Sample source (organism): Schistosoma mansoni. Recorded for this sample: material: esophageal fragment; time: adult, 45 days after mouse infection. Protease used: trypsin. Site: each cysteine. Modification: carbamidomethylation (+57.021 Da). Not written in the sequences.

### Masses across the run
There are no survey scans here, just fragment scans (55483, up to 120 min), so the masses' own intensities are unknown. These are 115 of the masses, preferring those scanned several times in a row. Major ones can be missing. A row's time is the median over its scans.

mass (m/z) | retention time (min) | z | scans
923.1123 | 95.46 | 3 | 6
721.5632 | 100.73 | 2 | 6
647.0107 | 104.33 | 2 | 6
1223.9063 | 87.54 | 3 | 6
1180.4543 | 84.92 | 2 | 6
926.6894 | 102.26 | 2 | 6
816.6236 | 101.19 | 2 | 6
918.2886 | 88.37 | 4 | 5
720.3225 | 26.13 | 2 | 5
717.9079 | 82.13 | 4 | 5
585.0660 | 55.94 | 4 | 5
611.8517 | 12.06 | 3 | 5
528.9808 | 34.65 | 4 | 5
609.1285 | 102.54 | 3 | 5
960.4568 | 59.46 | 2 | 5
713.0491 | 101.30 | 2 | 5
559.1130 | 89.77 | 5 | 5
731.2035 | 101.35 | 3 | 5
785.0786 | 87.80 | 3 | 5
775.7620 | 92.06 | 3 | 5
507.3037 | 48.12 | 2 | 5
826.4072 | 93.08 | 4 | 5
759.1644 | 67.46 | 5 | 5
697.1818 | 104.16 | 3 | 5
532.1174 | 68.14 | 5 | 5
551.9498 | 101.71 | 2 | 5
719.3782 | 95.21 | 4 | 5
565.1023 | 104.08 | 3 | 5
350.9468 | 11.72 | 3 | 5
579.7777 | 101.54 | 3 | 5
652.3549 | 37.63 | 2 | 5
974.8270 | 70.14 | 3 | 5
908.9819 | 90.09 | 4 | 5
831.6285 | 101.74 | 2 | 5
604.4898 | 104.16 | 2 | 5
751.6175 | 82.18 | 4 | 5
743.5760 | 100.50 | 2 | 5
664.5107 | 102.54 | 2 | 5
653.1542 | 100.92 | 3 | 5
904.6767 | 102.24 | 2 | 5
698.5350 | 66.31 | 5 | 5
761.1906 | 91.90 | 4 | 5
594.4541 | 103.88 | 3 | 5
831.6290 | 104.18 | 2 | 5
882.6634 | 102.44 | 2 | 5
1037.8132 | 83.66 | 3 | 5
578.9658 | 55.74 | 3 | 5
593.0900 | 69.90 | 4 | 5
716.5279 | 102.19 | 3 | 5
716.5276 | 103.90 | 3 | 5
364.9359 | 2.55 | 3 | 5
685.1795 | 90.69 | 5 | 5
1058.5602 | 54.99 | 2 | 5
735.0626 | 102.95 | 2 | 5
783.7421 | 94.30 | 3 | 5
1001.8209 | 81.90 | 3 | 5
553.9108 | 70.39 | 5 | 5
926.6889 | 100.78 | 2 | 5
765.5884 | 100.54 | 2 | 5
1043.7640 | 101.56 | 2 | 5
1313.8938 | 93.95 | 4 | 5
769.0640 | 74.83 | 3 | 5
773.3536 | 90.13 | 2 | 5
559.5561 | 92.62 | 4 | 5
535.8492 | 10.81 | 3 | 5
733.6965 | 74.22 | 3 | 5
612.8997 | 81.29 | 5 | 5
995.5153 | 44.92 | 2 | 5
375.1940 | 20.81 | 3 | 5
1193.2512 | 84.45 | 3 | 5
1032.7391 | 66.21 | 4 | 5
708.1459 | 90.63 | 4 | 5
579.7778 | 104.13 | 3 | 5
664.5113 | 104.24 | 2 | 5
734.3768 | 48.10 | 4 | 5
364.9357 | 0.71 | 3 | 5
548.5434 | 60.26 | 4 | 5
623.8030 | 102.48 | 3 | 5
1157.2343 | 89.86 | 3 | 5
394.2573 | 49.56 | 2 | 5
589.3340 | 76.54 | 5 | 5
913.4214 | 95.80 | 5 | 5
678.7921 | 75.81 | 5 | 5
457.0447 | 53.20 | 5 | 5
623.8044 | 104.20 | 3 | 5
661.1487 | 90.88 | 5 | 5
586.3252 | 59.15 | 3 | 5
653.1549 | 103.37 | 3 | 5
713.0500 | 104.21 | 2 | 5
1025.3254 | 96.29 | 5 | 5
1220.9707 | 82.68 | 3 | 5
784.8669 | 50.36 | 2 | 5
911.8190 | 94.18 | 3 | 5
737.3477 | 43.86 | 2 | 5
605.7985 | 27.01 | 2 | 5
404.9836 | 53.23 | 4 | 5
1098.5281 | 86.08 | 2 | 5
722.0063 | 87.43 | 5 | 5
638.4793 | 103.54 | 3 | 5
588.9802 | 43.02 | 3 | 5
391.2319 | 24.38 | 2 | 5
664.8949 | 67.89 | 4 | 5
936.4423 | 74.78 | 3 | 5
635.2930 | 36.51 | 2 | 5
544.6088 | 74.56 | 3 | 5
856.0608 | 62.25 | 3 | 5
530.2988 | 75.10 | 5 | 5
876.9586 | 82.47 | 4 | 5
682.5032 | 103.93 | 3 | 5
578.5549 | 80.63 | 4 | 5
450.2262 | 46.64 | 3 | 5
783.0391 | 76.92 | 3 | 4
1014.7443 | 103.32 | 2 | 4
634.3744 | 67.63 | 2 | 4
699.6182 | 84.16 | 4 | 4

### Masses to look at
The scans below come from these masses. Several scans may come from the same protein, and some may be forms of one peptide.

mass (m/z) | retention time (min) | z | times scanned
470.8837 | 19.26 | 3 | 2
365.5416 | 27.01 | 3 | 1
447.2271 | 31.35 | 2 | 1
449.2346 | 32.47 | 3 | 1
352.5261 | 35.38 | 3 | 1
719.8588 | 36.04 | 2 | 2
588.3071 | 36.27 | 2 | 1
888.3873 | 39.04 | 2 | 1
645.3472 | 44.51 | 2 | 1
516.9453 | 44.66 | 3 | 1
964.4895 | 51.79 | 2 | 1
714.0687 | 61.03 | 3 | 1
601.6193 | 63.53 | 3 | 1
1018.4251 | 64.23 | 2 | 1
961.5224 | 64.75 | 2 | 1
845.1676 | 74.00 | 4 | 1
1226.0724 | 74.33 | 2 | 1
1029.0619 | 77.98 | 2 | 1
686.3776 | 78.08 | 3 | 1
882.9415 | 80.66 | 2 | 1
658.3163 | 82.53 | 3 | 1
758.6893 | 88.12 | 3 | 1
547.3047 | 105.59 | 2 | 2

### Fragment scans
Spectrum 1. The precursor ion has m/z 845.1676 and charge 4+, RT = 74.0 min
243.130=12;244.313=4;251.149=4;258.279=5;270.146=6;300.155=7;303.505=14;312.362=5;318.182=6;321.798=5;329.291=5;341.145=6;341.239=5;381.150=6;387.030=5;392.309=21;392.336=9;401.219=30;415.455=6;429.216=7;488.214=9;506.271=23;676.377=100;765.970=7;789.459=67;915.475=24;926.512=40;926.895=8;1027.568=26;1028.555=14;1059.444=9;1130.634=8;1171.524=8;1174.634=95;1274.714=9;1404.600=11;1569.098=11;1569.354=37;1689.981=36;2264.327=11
Rank 1: ELGFITLNEHNYGEPNEFVFTHIGLPYAR, probability 90%
Protein: Neuroendocrine convertase 2 (A0A3Q0KI37)
Fragment matches: 243.130 is b(2); 251.149 is internal HI; 300.155 is b(3); 318.182 is internal LGF; 341.145 is internal EPN; 381.150 is internal NEH; 429.216 is b(4)-H2O; 488.214 is internal PNEF; 506.271 is y(4); 676.377 is y(6); 789.459 is y(7); 926.512 is y(8); 1027.568 is y(9); 1174.634 is y(10)

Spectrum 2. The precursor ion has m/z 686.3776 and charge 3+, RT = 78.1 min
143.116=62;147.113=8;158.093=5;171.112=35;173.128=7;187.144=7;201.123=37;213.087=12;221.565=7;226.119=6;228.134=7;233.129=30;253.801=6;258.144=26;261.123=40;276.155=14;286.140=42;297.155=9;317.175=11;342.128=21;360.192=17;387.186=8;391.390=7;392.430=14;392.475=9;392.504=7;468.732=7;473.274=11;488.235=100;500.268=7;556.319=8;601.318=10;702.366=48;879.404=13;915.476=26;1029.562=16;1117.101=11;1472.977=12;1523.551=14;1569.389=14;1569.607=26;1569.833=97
Rank 1: GIDITGLPYVINVTLPDEK, probability 99%
Protein: ATP-dependent RNA helicase (A0A3Q0KRM8)
Fragment matches: 143.116 is a(2); 147.113 is y(1); 171.112 is b(2); 173.128 is internal VT-CO; 201.123 is internal VT; 213.087 is internal PD; 228.134 is internal IN; 233.129 is internal PY-CO; 258.144 is a(3); 261.123 is internal PY; 276.155 is y(2); 286.140 is b(3); 342.128 is internal PDE; 360.192 is internal PYV; 387.186 is internal DITG; 473.274 is internal LPYV; 488.235 is y(4); 500.268 is b(5); 601.318 is y(5); 702.366 is y(6); 915.476 is y(8); 1029.562 is b(10)

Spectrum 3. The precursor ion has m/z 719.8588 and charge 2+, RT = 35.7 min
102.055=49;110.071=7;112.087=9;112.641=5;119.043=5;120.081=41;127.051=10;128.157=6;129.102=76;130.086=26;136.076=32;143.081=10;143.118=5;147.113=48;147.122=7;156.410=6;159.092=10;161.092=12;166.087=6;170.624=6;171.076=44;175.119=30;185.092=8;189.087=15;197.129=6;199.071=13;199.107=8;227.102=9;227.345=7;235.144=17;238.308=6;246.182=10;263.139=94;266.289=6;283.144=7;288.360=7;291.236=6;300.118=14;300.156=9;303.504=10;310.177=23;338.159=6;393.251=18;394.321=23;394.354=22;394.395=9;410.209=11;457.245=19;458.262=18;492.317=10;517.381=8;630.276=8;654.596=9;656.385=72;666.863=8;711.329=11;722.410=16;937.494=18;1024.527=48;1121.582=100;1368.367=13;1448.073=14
Rank 1: TSEPSNTETVFVK, probability 99%
Protein: SUMO-activating enzyme subunit 1 (G4VBY2)
Fragment matches: 102.055 is Imm-E; 120.081 is Imm-F; 129.102 is y(1)-H2O; 130.086 is y(1)-NH3; 147.113 is y(1); 161.092 is a(2); 171.076 is b(2)-H2O; 189.087 is b(2); 246.182 is y(2); 300.118 is b(3)-H2O; 393.251 is y(3); 492.317 is y(4); 630.276 is internal PSNTET; 722.410 is y(6); 937.494 is y(8); 1024.527 is y(9); 1121.582 is y(10)

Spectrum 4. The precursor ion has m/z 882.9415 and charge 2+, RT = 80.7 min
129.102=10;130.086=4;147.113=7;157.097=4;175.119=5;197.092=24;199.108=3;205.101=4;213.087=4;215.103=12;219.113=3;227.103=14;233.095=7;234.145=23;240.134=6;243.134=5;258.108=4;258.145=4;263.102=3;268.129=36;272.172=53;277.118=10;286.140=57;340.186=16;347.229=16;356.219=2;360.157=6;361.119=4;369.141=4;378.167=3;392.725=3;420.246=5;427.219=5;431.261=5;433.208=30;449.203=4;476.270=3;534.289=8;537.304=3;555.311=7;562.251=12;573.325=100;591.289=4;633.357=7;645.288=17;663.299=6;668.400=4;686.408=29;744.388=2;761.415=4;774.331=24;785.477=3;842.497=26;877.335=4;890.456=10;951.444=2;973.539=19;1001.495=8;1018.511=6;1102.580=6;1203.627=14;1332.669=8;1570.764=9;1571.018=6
Rank 1: [Acetyl]-ATAFETEMGVLPELSK, probability 99%
Protein: ATP-dependent RNA helicase (A0A3Q0KRM8)
Fragment matches: 129.102 is y(1)-H2O; 130.086 is y(1)-NH3; 147.113 is y(1); 157.097 is internal GV; 197.092 is b(2)-H2O; 199.108 is internal PE-CO; 215.103 is b(2); 219.113 is internal AF; 227.103 is internal PE; 234.145 is y(2); 243.134 is internal EL; 258.145 is a(3); 268.129 is b(3)-H2O; 277.118 is internal FE; 286.140 is b(3); 340.186 is internal LPE; 347.229 is y(3); 360.157 is internal FET-H2O; 378.167 is internal FET; 427.219 is internal PELS; 433.208 is b(4); 449.203 is internal TAFE; 476.270 is y(4); 555.311 is y(5)-H2O; 562.251 is b(5); 573.325 is y(5); 645.288 is b(6)-H2O; 663.299 is b(6); 668.400 is y(6)-H2O; 686.408 is y(6); 774.331 is b(7)-H2O; 785.477 is y(7); 842.497 is y(8); 973.539 is y(9); 1102.580 is y(10); 1203.627 is y(11); 1332.669 is y(12)
Looks chimeric with: MNDATTQDFLDDFLQEQVNSVSK (3+), giving 361.119 is b(3); 420.246 is y(4); 534.289 is y(5); 633.357 is y(6); 761.415 is y(7); 877.335 is b(8); 890.456 is y(8); 1018.511 is y(9)

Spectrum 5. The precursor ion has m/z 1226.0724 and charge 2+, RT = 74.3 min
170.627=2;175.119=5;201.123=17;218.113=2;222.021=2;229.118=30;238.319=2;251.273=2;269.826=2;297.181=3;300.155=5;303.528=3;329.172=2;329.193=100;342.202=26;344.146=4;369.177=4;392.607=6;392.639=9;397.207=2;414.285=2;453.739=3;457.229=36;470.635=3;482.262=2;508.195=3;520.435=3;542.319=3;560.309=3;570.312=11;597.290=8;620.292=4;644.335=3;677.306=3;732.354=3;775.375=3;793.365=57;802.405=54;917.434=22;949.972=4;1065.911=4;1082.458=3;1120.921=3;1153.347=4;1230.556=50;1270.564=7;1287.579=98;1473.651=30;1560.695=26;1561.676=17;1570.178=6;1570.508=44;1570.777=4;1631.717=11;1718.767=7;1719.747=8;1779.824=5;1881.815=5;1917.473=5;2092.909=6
Rank 1: DLIDIYSASWGPTDDGTTVDGPR, probability 99%
Protein: Neuroendocrine convertase 2 (A0A3Q0KI37)
Fragment matches: 175.119 is y(1); 201.123 is a(2); 229.118 is b(2); 329.193 is y(3); 342.202 is b(3); 369.177 is internal VDGP; 457.229 is b(4); 542.319 is a(5); 570.312 is b(5); 644.335 is y(6); 802.405 is y(8); 917.434 is y(9); 1230.556 is y(12); 1270.564 is y(13)-NH3; 1287.579 is y(13); 1473.651 is y(14); 1560.695 is y(15); 1631.717 is y(16); 1718.767 is y(17); 1881.815 is y(18); 2092.909 is y(20)-NH3

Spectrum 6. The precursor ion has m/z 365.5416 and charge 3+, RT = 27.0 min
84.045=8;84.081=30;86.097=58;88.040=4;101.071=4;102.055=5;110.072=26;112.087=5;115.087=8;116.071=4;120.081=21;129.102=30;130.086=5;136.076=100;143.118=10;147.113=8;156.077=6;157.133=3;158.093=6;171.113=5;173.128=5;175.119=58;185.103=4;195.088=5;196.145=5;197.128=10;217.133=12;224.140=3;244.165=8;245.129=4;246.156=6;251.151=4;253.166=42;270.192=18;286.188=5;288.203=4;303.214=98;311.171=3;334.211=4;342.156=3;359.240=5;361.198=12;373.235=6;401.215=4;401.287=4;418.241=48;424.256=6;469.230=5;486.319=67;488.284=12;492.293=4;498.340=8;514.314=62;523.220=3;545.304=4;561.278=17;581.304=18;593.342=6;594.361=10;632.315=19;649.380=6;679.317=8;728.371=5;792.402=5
Rank 1: LRPFYDKR, probability 99%
Protein: 40S ribosomal protein S6 (G4LXT2)
Fragment matches: 84.081 is Imm-K-NH3; 86.097 is Imm-L/I; 88.040 is Imm-D; 112.087 is Imm-R-NH3; 120.081 is Imm-F; 136.076 is Imm-Y; 158.093 is y(1)-NH3; 175.119 is y(1); 217.133 is internal PF-CO; 245.129 is internal PF; 253.166 is b(2)-NH3; 270.192 is b(2); 286.188 is y(2)-NH3; 303.214 is y(2); 401.215 is y(3)-NH3; 418.241 is y(3); 486.319 is a(4); 514.314 is b(4); 523.220 is internal PFYD; 581.304 is y(4); 728.371 is y(5); 792.402 is b(6)

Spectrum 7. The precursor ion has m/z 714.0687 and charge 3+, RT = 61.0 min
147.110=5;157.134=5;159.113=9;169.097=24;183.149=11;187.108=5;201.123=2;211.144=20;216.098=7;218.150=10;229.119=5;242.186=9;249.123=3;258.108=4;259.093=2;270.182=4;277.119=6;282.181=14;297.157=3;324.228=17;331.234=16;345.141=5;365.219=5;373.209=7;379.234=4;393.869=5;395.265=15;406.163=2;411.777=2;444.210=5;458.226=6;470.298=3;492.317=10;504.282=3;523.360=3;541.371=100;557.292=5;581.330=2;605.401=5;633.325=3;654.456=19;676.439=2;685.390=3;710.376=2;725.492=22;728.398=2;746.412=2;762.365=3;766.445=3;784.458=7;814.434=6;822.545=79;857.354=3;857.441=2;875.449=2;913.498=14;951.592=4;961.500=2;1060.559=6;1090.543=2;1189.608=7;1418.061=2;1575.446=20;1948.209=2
Rank 1: VSQELKVEFEEPAIPIIAK, probability 99%
Protein: Phosphatidylinositol-3-phosphatase SAC1 (G4VJY4)
Fragment matches: 147.110 is y(1); 159.113 is a(2); 169.097 is b(2)-H2O; 187.108 is b(2); 201.123 is y(2)-NH3; 216.098 is internal SQ; 218.150 is y(2); 229.119 is internal VE; 242.186 is internal LK; 249.123 is internal EF-CO; 258.108 is internal QE; 259.093 is internal EE; 277.119 is internal EF; 282.181 is internal PAI; 297.157 is b(3)-H2O; 331.234 is y(3); 345.141 is internal SQE; 379.234 is internal PAIP; 406.163 is internal EFE; 411.777 is y(8)²⁺; 444.210 is b(4); 458.226 is internal SQEL; 470.298 is internal ELKV; 541.371 is y(5); 557.292 is b(5); 605.401 is internal PAIPII; 654.456 is y(6); 685.390 is b(6); 725.492 is y(7); 766.445 is b(7)-H2O; 784.458 is b(7); 822.545 is y(8); 913.498 is b(8); 951.592 is y(9); 1060.559 is b(9); 1189.608 is b(10)
Looks chimeric with: LPIAPDVTEEELTPEEISR (3+), giving 211.144 is b(2); 324.228 is b(3); 395.265 is b(4); 492.317 is b(5); 504.282 is y(4); 633.325 is y(5)

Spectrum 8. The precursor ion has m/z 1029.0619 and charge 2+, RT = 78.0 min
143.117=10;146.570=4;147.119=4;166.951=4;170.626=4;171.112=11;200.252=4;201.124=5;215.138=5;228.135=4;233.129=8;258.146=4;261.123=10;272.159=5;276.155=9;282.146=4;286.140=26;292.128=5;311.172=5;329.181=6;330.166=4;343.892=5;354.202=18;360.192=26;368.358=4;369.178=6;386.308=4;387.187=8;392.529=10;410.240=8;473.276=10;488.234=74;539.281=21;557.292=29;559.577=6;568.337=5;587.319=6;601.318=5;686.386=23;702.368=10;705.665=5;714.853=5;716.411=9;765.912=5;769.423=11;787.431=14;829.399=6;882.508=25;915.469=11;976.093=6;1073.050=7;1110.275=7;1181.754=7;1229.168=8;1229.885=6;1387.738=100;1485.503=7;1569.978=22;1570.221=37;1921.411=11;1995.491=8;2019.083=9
The same neutral mass as scan 2, at another charge and at about the same time. Recurring here: scan 2's b(2), b(3), y(2), y(4), y(5), y(6) and y(8).
Rank 1: GIDITGLPYVINVTLPDEK, probability 95%
Protein: ATP-dependent RNA helicase (A0A3Q0KRM8)
Fragment matches: 143.117 is a(2); 171.112 is b(2); 201.124 is internal VT; 215.138 is internal IT; 228.135 is internal IN; 233.129 is internal PY-CO; 258.146 is a(3); 261.123 is internal PY; 272.159 is internal ITG; 276.155 is y(2); 286.140 is b(3); 330.166 is internal DIT; 360.192 is internal PYV; 387.187 is internal DITG; 473.276 is internal LPYV; 488.234 is y(4); 539.281 is b(6)-H2O; 557.292 is b(6); 587.319 is internal PYVIN; 601.318 is y(5); 686.386 is internal PYVINV; 702.368 is y(6); 915.469 is y(8); 1387.738 is y(12)

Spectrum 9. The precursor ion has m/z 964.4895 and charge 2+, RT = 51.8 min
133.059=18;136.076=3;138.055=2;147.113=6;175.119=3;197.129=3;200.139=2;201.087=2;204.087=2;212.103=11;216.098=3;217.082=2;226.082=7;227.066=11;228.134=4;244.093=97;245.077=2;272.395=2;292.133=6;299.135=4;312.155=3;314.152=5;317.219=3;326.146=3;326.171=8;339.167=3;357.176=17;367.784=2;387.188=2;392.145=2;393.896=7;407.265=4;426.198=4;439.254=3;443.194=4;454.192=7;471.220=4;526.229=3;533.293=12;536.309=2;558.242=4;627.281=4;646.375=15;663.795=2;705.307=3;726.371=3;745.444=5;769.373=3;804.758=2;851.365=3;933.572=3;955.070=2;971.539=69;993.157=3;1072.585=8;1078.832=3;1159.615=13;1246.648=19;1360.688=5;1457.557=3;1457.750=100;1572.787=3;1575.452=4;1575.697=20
Rank 1: DQLNPNSSTPEVLSEAVK, probability 90%
Protein: ATP-dependent RNA helicase (A0A3Q0KRM8)
Fragment matches: 147.113 is y(1); 200.139 is internal LN-CO; 201.087 is internal EA; 212.103 is internal NP; 216.098 is a(2); 217.082 is internal SE; 226.082 is b(2)-H2O; 227.066 is b(2)-NH3; 228.134 is internal LN; 244.093 is b(2); 299.135 is internal PNS; 317.219 is y(3); 326.146 is internal NPN; 326.171 is internal PEV; 339.167 is b(3)-H2O; 357.176 is b(3); 387.188 is internal SEAV; 439.254 is internal PEVL; 454.192 is b(4)-NH3; 471.220 is b(4); 533.293 is y(5); 646.375 is y(6); 745.444 is y(7); 971.539 is y(9); 1072.585 is y(10); 1159.615 is y(11); 1246.648 is y(12); 1360.688 is y(13); 1457.750 is y(14)

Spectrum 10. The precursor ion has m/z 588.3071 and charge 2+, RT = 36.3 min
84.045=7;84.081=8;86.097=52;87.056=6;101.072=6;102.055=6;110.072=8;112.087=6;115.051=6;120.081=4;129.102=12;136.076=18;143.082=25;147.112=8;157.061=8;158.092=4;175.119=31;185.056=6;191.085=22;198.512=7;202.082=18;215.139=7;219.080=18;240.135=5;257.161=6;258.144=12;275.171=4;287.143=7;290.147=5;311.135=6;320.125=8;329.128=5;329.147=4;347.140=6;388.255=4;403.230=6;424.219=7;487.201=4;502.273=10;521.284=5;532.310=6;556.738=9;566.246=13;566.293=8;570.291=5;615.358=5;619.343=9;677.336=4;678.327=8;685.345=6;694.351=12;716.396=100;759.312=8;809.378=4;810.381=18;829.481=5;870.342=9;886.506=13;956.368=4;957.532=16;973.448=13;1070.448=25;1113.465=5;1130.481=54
Rank 1: SMAGLPSGSIQK, probability 99%
Protein: SUMO-activating enzyme subunit 1 (G4VBY2)
Fragment matches: 84.045 is Imm-Q-NH3; 84.081 is Imm-K-NH3; 86.097 is Imm-L/I; 101.072 is Imm-Q; 129.102 is y(1)-H2O; 147.112 is y(1); 191.085 is a(2); 219.080 is b(2); 257.161 is y(2)-H2O; 258.144 is y(2)-NH3; 275.171 is y(2); 329.128 is b(4)-H2O; 329.147 is internal PSGS; 347.140 is b(4); 388.255 is y(3); 532.310 is y(5); 570.291 is internal PSGSIQ; 619.343 is y(6); 716.396 is y(7); 829.481 is y(8); 886.506 is y(9); 957.532 is y(10)

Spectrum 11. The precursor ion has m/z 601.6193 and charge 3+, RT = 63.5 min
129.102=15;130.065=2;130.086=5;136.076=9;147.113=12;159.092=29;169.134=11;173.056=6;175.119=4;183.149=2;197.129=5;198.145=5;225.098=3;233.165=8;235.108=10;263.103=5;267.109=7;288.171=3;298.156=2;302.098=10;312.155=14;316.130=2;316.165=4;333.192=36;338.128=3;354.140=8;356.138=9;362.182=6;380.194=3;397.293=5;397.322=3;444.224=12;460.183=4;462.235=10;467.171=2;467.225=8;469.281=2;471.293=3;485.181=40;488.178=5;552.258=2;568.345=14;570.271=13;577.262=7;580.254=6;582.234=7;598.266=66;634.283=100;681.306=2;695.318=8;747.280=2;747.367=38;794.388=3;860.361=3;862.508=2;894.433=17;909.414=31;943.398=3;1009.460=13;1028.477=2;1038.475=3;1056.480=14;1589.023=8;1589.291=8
Rank 1: MSHELPVDFLGDEWK, probability 99%
Protein: 40S ribosomal protein S6 (G4LXT2)
Fragment matches: 129.102 is y(1)-H2O; 130.086 is y(1)-NH3; 147.113 is y(1); 159.092 is Imm-W; 169.134 is internal PV-CO; 173.056 is internal GD; 197.129 is internal PV; 225.098 is internal SH; 235.108 is internal DF-CO; 263.103 is internal DF; 267.109 is internal HE; 302.098 is internal GDE; 312.155 is internal PVD; 316.130 is internal EW; 316.165 is y(2)-NH3; 333.192 is y(2); 338.128 is b(3)-H2O; 354.140 is internal SHE; 356.138 is b(3); 362.182 is internal HEL-H2O; 380.194 is internal HEL; 444.224 is y(3)-H2O; 462.235 is y(3); 467.171 is b(4)-H2O; 467.225 is internal SHEL; 485.181 is b(4); 488.178 is internal GDEW; 570.271 is a(5); 577.262 is y(4); 580.254 is b(5)-H2O; 598.266 is b(5); 634.283 is y(5); 695.318 is b(6); 747.367 is y(6); 794.388 is b(7); 894.433 is y(7); 909.414 is b(8); 1009.460 is y(8); 1038.475 is b(9)-H2O; 1056.480 is b(9)

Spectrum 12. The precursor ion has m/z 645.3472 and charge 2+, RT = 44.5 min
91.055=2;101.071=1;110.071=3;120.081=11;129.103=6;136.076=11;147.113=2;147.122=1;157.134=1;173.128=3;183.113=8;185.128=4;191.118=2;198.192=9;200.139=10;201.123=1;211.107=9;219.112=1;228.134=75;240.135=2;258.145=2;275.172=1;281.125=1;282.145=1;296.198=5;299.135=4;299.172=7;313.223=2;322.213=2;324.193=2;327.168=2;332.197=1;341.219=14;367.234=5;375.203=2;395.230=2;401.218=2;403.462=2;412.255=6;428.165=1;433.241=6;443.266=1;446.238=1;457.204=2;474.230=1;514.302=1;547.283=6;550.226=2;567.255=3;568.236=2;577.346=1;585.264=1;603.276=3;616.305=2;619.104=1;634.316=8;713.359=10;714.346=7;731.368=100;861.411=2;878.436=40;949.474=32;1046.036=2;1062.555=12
Rank 1: LNIAFPSNGTQK, probability 99%
Protein: 40S ribosomal protein S6 (G4LXT2)
Fragment matches: 101.071 is Imm-Q; 120.081 is Imm-F; 129.103 is y(1)-H2O; 147.113 is y(1); 157.134 is internal IA-CO; 185.128 is internal IA; 191.118 is internal AF-CO; 200.139 is a(2); 211.107 is b(2)-NH3; 219.112 is internal AF; 228.134 is b(2); 258.145 is y(2)-NH3; 275.172 is y(2); 281.125 is internal PSN-H2O; 299.135 is internal PSN; 299.172 is internal NIA; 313.223 is a(3); 324.193 is b(3)-NH3; 332.197 is internal IAF; 341.219 is b(3); 395.230 is b(4)-NH3; 412.255 is b(4); 433.241 is y(4); 446.238 is internal NIAF; 457.204 is internal PSNGT; 547.283 is y(5); 585.264 is internal PSNGTQ; 616.305 is y(6)-H2O; 634.316 is y(6); 713.359 is y(7)-H2O; 714.346 is y(7)-NH3; 731.368 is y(7); 861.411 is y(8)-NH3; 878.436 is y(8); 949.474 is y(9); 1062.555 is y(10)

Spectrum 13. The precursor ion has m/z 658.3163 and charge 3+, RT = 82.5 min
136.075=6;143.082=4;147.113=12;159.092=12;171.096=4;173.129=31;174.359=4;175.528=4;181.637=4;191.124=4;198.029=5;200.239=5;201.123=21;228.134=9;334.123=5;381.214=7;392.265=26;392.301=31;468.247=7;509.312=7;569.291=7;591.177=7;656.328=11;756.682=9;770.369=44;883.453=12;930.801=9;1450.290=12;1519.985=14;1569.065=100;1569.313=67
Rank 1: SLLNEWESMLNSTSSFK, probability 99%
Protein: Phosphatidylinositol-3-phosphatase SAC1 (G4VJY4)
Fragment matches: 147.113 is y(1); 159.092 is Imm-W; 173.129 is a(2); 201.123 is b(2); 381.214 is y(3); 468.247 is y(4); 569.291 is y(5); 656.328 is y(6); 770.369 is y(7); 883.453 is y(8)

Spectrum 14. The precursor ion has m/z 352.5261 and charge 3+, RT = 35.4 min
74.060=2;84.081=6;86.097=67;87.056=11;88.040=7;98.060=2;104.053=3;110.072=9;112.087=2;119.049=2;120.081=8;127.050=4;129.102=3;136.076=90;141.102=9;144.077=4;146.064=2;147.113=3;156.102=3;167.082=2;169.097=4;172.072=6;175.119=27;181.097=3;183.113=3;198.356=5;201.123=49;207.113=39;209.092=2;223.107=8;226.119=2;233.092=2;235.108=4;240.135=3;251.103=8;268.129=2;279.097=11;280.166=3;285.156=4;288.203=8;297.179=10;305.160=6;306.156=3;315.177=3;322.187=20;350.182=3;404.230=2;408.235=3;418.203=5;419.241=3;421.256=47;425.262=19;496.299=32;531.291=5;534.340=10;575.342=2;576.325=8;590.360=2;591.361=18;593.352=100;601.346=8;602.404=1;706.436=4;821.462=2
Rank 1: AYDIPAHLR, probability 99%
Protein: ATP-dependent RNA helicase (A0A3Q0KRM8)
Fragment matches: 86.097 is Imm-L/I; 88.040 is Imm-D; 110.072 is Imm-H; 112.087 is Imm-R-NH3; 136.076 is Imm-Y; 141.102 is internal PA-CO; 169.097 is internal PA; 175.119 is y(1); 207.113 is a(2); 235.108 is b(2); 251.103 is internal YD-CO; 279.097 is internal YD; 288.203 is y(2); 297.179 is y(5)²⁺; 306.156 is internal PAH; 322.187 is internal AHL; 408.235 is y(3)-NH3; 419.241 is internal IPAH; 425.262 is y(3); 496.299 is y(4); 576.325 is y(5)-NH3; 593.352 is y(5); 706.436 is y(6); 821.462 is y(7)

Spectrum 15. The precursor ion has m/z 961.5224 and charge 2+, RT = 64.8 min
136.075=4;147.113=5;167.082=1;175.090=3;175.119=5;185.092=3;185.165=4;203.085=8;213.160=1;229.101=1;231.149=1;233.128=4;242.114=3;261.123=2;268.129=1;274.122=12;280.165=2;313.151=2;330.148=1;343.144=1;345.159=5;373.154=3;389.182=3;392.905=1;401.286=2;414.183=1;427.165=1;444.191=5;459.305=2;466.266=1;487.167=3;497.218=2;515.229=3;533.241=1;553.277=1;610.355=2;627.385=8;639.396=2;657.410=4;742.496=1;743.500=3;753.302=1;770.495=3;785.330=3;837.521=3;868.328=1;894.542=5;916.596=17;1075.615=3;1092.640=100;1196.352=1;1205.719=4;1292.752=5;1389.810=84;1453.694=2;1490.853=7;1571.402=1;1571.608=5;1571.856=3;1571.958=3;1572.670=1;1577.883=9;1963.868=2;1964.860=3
Rank 1: not identified

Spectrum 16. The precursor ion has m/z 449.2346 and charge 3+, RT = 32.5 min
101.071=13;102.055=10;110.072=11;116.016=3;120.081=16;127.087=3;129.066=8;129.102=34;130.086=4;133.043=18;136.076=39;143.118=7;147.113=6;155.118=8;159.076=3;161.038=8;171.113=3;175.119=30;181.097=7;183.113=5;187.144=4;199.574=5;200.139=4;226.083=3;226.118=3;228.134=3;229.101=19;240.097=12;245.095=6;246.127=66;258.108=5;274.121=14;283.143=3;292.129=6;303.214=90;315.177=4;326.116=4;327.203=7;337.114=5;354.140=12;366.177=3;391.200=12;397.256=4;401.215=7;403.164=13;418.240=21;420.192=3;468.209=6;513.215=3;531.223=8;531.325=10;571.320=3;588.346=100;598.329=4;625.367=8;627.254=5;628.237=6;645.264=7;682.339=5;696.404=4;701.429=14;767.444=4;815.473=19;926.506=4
Rank 1: CLEQNLGIDKR, probability 99%
Protein: Amino acid transporter (A0A3Q0KCR1)
Fragment matches: 101.071 is Imm-Q; 102.055 is Imm-E; 133.043 is a(1); 143.118 is internal LG-CO; 171.113 is internal LG; 175.119 is y(1); 200.139 is internal NL-CO; 228.134 is internal NL; 240.097 is internal EQ-H2O; 246.127 is a(2); 258.108 is internal EQ; 274.121 is b(2); 303.214 is y(2); 401.215 is y(3)-NH3; 403.164 is b(3); 418.240 is y(3); 513.215 is b(4)-H2O; 531.223 is b(4); 531.325 is y(4); 571.320 is y(5)-NH3; 588.346 is y(5); 627.254 is b(5)-H2O; 628.237 is b(5)-NH3; 645.264 is b(5); 701.429 is y(6); 815.473 is y(7); 926.506 is y(8)-NH3

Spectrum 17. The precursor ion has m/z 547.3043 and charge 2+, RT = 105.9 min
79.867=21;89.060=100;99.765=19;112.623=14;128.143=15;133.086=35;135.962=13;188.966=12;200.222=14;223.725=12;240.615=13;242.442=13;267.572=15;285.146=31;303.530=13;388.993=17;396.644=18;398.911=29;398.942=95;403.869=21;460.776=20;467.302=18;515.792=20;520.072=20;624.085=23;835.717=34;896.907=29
Rank 1: unidentified

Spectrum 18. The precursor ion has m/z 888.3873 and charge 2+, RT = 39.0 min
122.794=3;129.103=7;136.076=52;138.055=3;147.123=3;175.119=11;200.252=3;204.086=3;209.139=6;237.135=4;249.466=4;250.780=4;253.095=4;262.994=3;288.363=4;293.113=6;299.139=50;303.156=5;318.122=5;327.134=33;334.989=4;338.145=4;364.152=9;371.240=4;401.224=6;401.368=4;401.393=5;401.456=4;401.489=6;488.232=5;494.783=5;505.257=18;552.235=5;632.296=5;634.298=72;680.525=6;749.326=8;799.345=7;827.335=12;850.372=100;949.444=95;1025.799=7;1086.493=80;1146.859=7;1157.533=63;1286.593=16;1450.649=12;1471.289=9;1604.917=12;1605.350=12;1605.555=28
Rank 1: YYYEAHVTDEGLCR, probability 99%
Protein: ATP-dependent RNA helicase (A0A3Q0KRM8)
Fragment matches: 136.076 is Imm-Y; 175.119 is y(1); 209.139 is internal HV-CO; 237.135 is internal HV; 293.113 is internal YE; 299.139 is a(2); 318.122 is y(2)-NH3; 327.134 is b(2); 338.145 is internal EAH; 364.152 is internal YEA; 488.232 is y(4)-NH3; 505.257 is y(4); 634.298 is y(5); 749.326 is y(6); 799.345 is a(6); 827.335 is b(6); 850.372 is y(7); 949.444 is y(8); 1086.493 is y(9); 1157.533 is y(10); 1286.593 is y(11)

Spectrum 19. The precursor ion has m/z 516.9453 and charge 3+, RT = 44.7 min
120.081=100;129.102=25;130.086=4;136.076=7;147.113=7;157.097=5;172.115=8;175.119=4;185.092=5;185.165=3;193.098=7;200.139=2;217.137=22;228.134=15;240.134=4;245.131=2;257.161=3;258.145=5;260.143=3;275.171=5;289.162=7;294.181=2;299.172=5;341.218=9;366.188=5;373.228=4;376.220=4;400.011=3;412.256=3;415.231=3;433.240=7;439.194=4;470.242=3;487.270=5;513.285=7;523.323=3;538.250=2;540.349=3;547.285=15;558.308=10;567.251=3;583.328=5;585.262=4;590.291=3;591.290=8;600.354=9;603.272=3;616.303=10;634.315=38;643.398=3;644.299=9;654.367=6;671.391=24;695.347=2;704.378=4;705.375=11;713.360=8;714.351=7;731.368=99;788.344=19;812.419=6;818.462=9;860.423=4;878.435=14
Compared with scan 12, the neutral mass is about 259.13 Da heavier. The peaks in common include scan 12's y(1), y(2), y(4), y(5), y(6), y(7) and y(8). Moved by the same mass: scan 12's b(2) to 487.270 (b(4) here), b(3) to 600.354 (b(5) here), b(4) to 671.391 (b(6) here).
Rank 1: MKLNIAFPSNGTQK, probability 99%
Protein: 40S ribosomal protein S6 (G4LXT2)
Fragment matches: 120.081 is Imm-F; 129.102 is y(1)-H2O; 130.086 is y(1)-NH3; 147.113 is y(1); 157.097 is internal PS-CO; 185.092 is internal PS; 200.139 is internal LN-CO; 228.134 is internal LN; 245.131 is internal FP; 257.161 is y(2)-H2O; 258.145 is y(2)-NH3; 260.143 is b(2); 275.171 is y(2); 299.172 is internal NIA; 341.218 is internal LNI; 366.188 is y(7)²⁺; 373.228 is b(3); 376.220 is y(3); 412.256 is internal LNIA; 415.231 is y(4)-H2O; 433.240 is y(4); 470.242 is b(4)-NH3; 487.270 is b(4); 547.285 is y(5); 583.328 is b(5)-NH3; 585.262 is internal PSNGTQ; 600.354 is b(5); 616.303 is y(6)-H2O; 634.315 is y(6); 643.398 is a(6); 654.367 is b(6)-NH3; 671.391 is b(6); 713.360 is y(7)-H2O; 731.368 is y(7); 818.462 is b(7); 860.423 is y(8)-H2O; 878.435 is y(8)

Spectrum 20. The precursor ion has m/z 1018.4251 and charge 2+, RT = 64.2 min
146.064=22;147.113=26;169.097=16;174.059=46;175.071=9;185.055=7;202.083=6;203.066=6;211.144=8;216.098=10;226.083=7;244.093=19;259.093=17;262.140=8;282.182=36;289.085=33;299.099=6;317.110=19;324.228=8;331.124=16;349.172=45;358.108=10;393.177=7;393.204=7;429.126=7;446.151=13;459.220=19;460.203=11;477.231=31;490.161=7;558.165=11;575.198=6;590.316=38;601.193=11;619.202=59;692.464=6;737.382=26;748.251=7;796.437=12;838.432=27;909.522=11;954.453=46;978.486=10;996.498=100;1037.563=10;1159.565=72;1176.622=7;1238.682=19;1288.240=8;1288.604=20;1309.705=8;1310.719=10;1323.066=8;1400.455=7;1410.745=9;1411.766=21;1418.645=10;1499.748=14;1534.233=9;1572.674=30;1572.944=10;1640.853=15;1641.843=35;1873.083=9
Rank 1: [Acetyl]-MDSNEEEYGTTFLQSDK, probability 99%
Protein: Amino acid transporter (A0A3Q0KCR1)
Fragment matches: 146.064 is a(1); 147.113 is y(1); 174.059 is b(1); 175.071 is internal DS-CO; 185.055 is internal DS-H2O; 202.083 is internal SN; 203.066 is internal DS; 216.098 is internal QS; 226.083 is internal NE-H2O; 244.093 is internal NE; 259.093 is internal EE; 262.140 is y(2); 289.085 is b(2); 299.099 is internal DSN-H2O; 317.110 is internal DSN; 331.124 is internal SNE; 349.172 is y(3); 358.108 is b(3)-H2O; 446.151 is internal DSNE; 459.220 is y(4)-H2O; 460.203 is y(4)-NH3; 477.231 is y(4); 490.161 is b(4); 590.316 is y(5); 601.193 is b(5)-H2O; 619.202 is b(5); 737.382 is y(6); 748.251 is b(6); 838.432 is y(7); 978.486 is y(9)-H2O; 996.498 is y(9); 1159.565 is y(10); 1288.604 is y(11)

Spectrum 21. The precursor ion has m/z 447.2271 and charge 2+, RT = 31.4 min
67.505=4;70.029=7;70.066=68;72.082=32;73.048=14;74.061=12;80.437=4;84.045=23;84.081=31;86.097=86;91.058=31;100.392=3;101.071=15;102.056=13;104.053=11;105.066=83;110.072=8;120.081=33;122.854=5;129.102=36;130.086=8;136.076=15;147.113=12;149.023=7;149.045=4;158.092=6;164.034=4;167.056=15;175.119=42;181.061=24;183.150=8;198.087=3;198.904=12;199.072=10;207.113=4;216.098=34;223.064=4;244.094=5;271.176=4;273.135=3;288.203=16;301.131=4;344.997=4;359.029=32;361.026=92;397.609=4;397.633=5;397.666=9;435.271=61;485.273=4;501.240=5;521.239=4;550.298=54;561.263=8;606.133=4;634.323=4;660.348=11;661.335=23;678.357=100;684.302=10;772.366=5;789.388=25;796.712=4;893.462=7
Rank 1: SQQDFLR, probability 99%
Protein: ATP-dependent RNA helicase (A0A3Q0KRM8)
Fragment matches: 84.045 is Imm-Q-NH3; 86.097 is Imm-L/I; 101.071 is Imm-Q; 120.081 is Imm-F; 158.092 is y(1)-NH3; 175.119 is y(1); 198.087 is b(2)-H2O; 199.072 is b(2)-NH3; 216.098 is b(2); 244.094 is internal QD; 271.176 is y(2)-NH3; 288.203 is y(2); 435.271 is y(3); 550.298 is y(4); 660.348 is y(5)-H2O; 661.335 is y(5)-NH3; 678.357 is y(5); 789.388 is y(6)-NH3

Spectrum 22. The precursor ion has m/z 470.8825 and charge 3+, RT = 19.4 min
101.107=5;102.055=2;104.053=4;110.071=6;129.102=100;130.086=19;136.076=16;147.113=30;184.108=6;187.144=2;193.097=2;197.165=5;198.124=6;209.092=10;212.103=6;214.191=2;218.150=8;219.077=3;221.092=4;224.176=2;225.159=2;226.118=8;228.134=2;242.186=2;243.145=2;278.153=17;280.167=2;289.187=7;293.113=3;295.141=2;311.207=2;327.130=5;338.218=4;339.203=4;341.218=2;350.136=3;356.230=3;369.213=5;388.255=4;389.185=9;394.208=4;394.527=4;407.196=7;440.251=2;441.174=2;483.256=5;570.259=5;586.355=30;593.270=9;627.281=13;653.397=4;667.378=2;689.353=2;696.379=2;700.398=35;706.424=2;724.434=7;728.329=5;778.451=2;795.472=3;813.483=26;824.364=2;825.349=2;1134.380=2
Rank 1: NKPNDNTGYEMK, probability 99%
Protein: Amino acid transporter (A0A3Q0KCR1)
Fragment matches: 101.107 is Imm-K; 102.055 is Imm-E; 104.053 is Imm-M; 129.102 is y(1)-H2O; 130.086 is y(1)-NH3; 136.076 is Imm-Y; 147.113 is y(1); 226.118 is b(2)-NH3; 243.145 is b(2); 278.153 is y(2); 327.130 is internal PND; 350.136 is internal GYE; 389.185 is y(3)-H2O; 407.196 is y(3); 441.174 is internal PNDN; 570.259 is y(4); 627.281 is y(5); 728.329 is y(6); 825.349 is y(7)-NH3
Looks chimeric with: KLNPTVAAK (2+), giving 218.150 is y(2); 242.186 is b(2); 289.187 is y(3); 356.230 is b(3); 388.255 is y(4); 586.355 is y(6); 653.397 is b(6); 700.398 is y(7); 724.434 is b(7); 795.472 is b(8); 813.483 is y(8)

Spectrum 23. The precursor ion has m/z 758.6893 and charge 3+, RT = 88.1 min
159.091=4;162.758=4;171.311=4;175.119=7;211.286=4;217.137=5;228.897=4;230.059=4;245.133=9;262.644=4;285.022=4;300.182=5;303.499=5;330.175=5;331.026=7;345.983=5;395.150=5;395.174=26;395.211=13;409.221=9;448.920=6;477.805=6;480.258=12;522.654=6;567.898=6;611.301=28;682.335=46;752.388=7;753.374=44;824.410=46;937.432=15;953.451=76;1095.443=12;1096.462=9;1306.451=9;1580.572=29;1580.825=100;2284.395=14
Rank 1: MLDQPYMTDLIEAAAMAYAR, probability 99%
Protein: Neuroendocrine convertase 2 (A0A3Q0KI37)
Fragment matches: 175.119 is y(1); 217.137 is a(2); 245.133 is b(2); 409.221 is y(3); 480.258 is y(4); 611.301 is y(5); 682.335 is y(6); 753.374 is y(7); 824.410 is y(8); 953.451 is y(9); 1095.443 is b(9)

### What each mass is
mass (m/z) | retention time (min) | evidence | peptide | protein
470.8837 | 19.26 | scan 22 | NKPNDNTGYEMK | Amino acid transporter (A0A3Q0KCR1)
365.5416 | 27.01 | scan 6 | LRPFYDKR | 40S ribosomal protein S6 (G4LXT2)
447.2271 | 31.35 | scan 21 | SQQDFLR | ATP-dependent RNA helicase (A0A3Q0KRM8)
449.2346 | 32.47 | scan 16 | CLEQNLGIDKR | Amino acid transporter (A0A3Q0KCR1)
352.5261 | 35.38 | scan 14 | AYDIPAHLR | ATP-dependent RNA helicase (A0A3Q0KRM8)
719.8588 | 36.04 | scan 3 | TSEPSNTETVFVK | SUMO-activating enzyme subunit 1 (G4VBY2)
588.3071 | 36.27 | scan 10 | SMAGLPSGSIQK | SUMO-activating enzyme subunit 1 (G4VBY2)
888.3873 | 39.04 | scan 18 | YYYEAHVTDEGLCR | ATP-dependent RNA helicase (A0A3Q0KRM8)
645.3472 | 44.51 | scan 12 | LNIAFPSNGTQK | 40S ribosomal protein S6 (G4LXT2)
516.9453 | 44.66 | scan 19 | MKLNIAFPSNGTQK | 40S ribosomal protein S6 (G4LXT2)
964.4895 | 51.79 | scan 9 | DQLNPNSSTPEVLSEAVK | ATP-dependent RNA helicase (A0A3Q0KRM8)
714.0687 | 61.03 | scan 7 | VSQELKVEFEEPAIPIIAK | Phosphatidylinositol-3-phosphatase SAC1 (G4VJY4)
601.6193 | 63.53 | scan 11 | MSHELPVDFLGDEWK | 40S ribosomal protein S6 (G4LXT2)
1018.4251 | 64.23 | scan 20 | [Acetyl]-MDSNEEEYGTTFLQSDK | Amino acid transporter (A0A3Q0KCR1)
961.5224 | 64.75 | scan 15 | unknown | -
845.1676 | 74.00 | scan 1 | ELGFITLNEHNYGEPNEFVFTHIGLPYAR | Neuroendocrine convertase 2 (A0A3Q0KI37)
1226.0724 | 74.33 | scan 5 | DLIDIYSASWGPTDDGTTVDGPR | Neuroendocrine convertase 2 (A0A3Q0KI37)
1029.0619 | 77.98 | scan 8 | GIDITGLPYVINVTLPDEK | ATP-dependent RNA helicase (A0A3Q0KRM8)
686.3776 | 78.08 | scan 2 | GIDITGLPYVINVTLPDEK | ATP-dependent RNA helicase (A0A3Q0KRM8)
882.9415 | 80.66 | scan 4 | [Acetyl]-ATAFETEMGVLPELSK | ATP-dependent RNA helicase (A0A3Q0KRM8)
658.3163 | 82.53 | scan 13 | SLLNEWESMLNSTSSFK | Phosphatidylinositol-3-phosphatase SAC1 (G4VJY4)
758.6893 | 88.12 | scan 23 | MLDQPYMTDLIEAAAMAYAR | Neuroendocrine convertase 2 (A0A3Q0KI37)
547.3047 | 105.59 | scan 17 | unknown | -

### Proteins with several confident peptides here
- Scans 1, 5 and 23: 3 peptides of Neuroendocrine convertase 2 (A0A3Q0KI37). These scans cover residues 50-78 and 262-304 of its 656 residues.
- Scans 2, 4, 8, 9, 14, 18 and 21: 6 peptides of ATP-dependent RNA helicase (A0A3Q0KRM8). These scans cover residues 2-17, 135-148, 217-225, 477-494, 582-600 and 727-733 of its 742 residues.
- Scans 3 and 10: 2 peptides of SUMO-activating enzyme subunit 1 (G4VBY2). These scans cover residues 191-202 and 206-218 of its 352 residues.
- Scans 6, 11, 12 and 19: 4 peptides of 40S ribosomal protein S6 (G4LXT2). These scans cover residues 1-14 and 24-46 of its 248 residues.
- Scans 7 and 13: 2 peptides of Phosphatidylinositol-3-phosphatase SAC1 (G4VJY4). These scans cover residues 31-49 and 167-183 of its 648 residues.
- Scans 16, 20 and 22: 3 peptides of Amino acid transporter (A0A3Q0KCR1). These scans cover residues 1-29 and 383-393 of its 590 residues.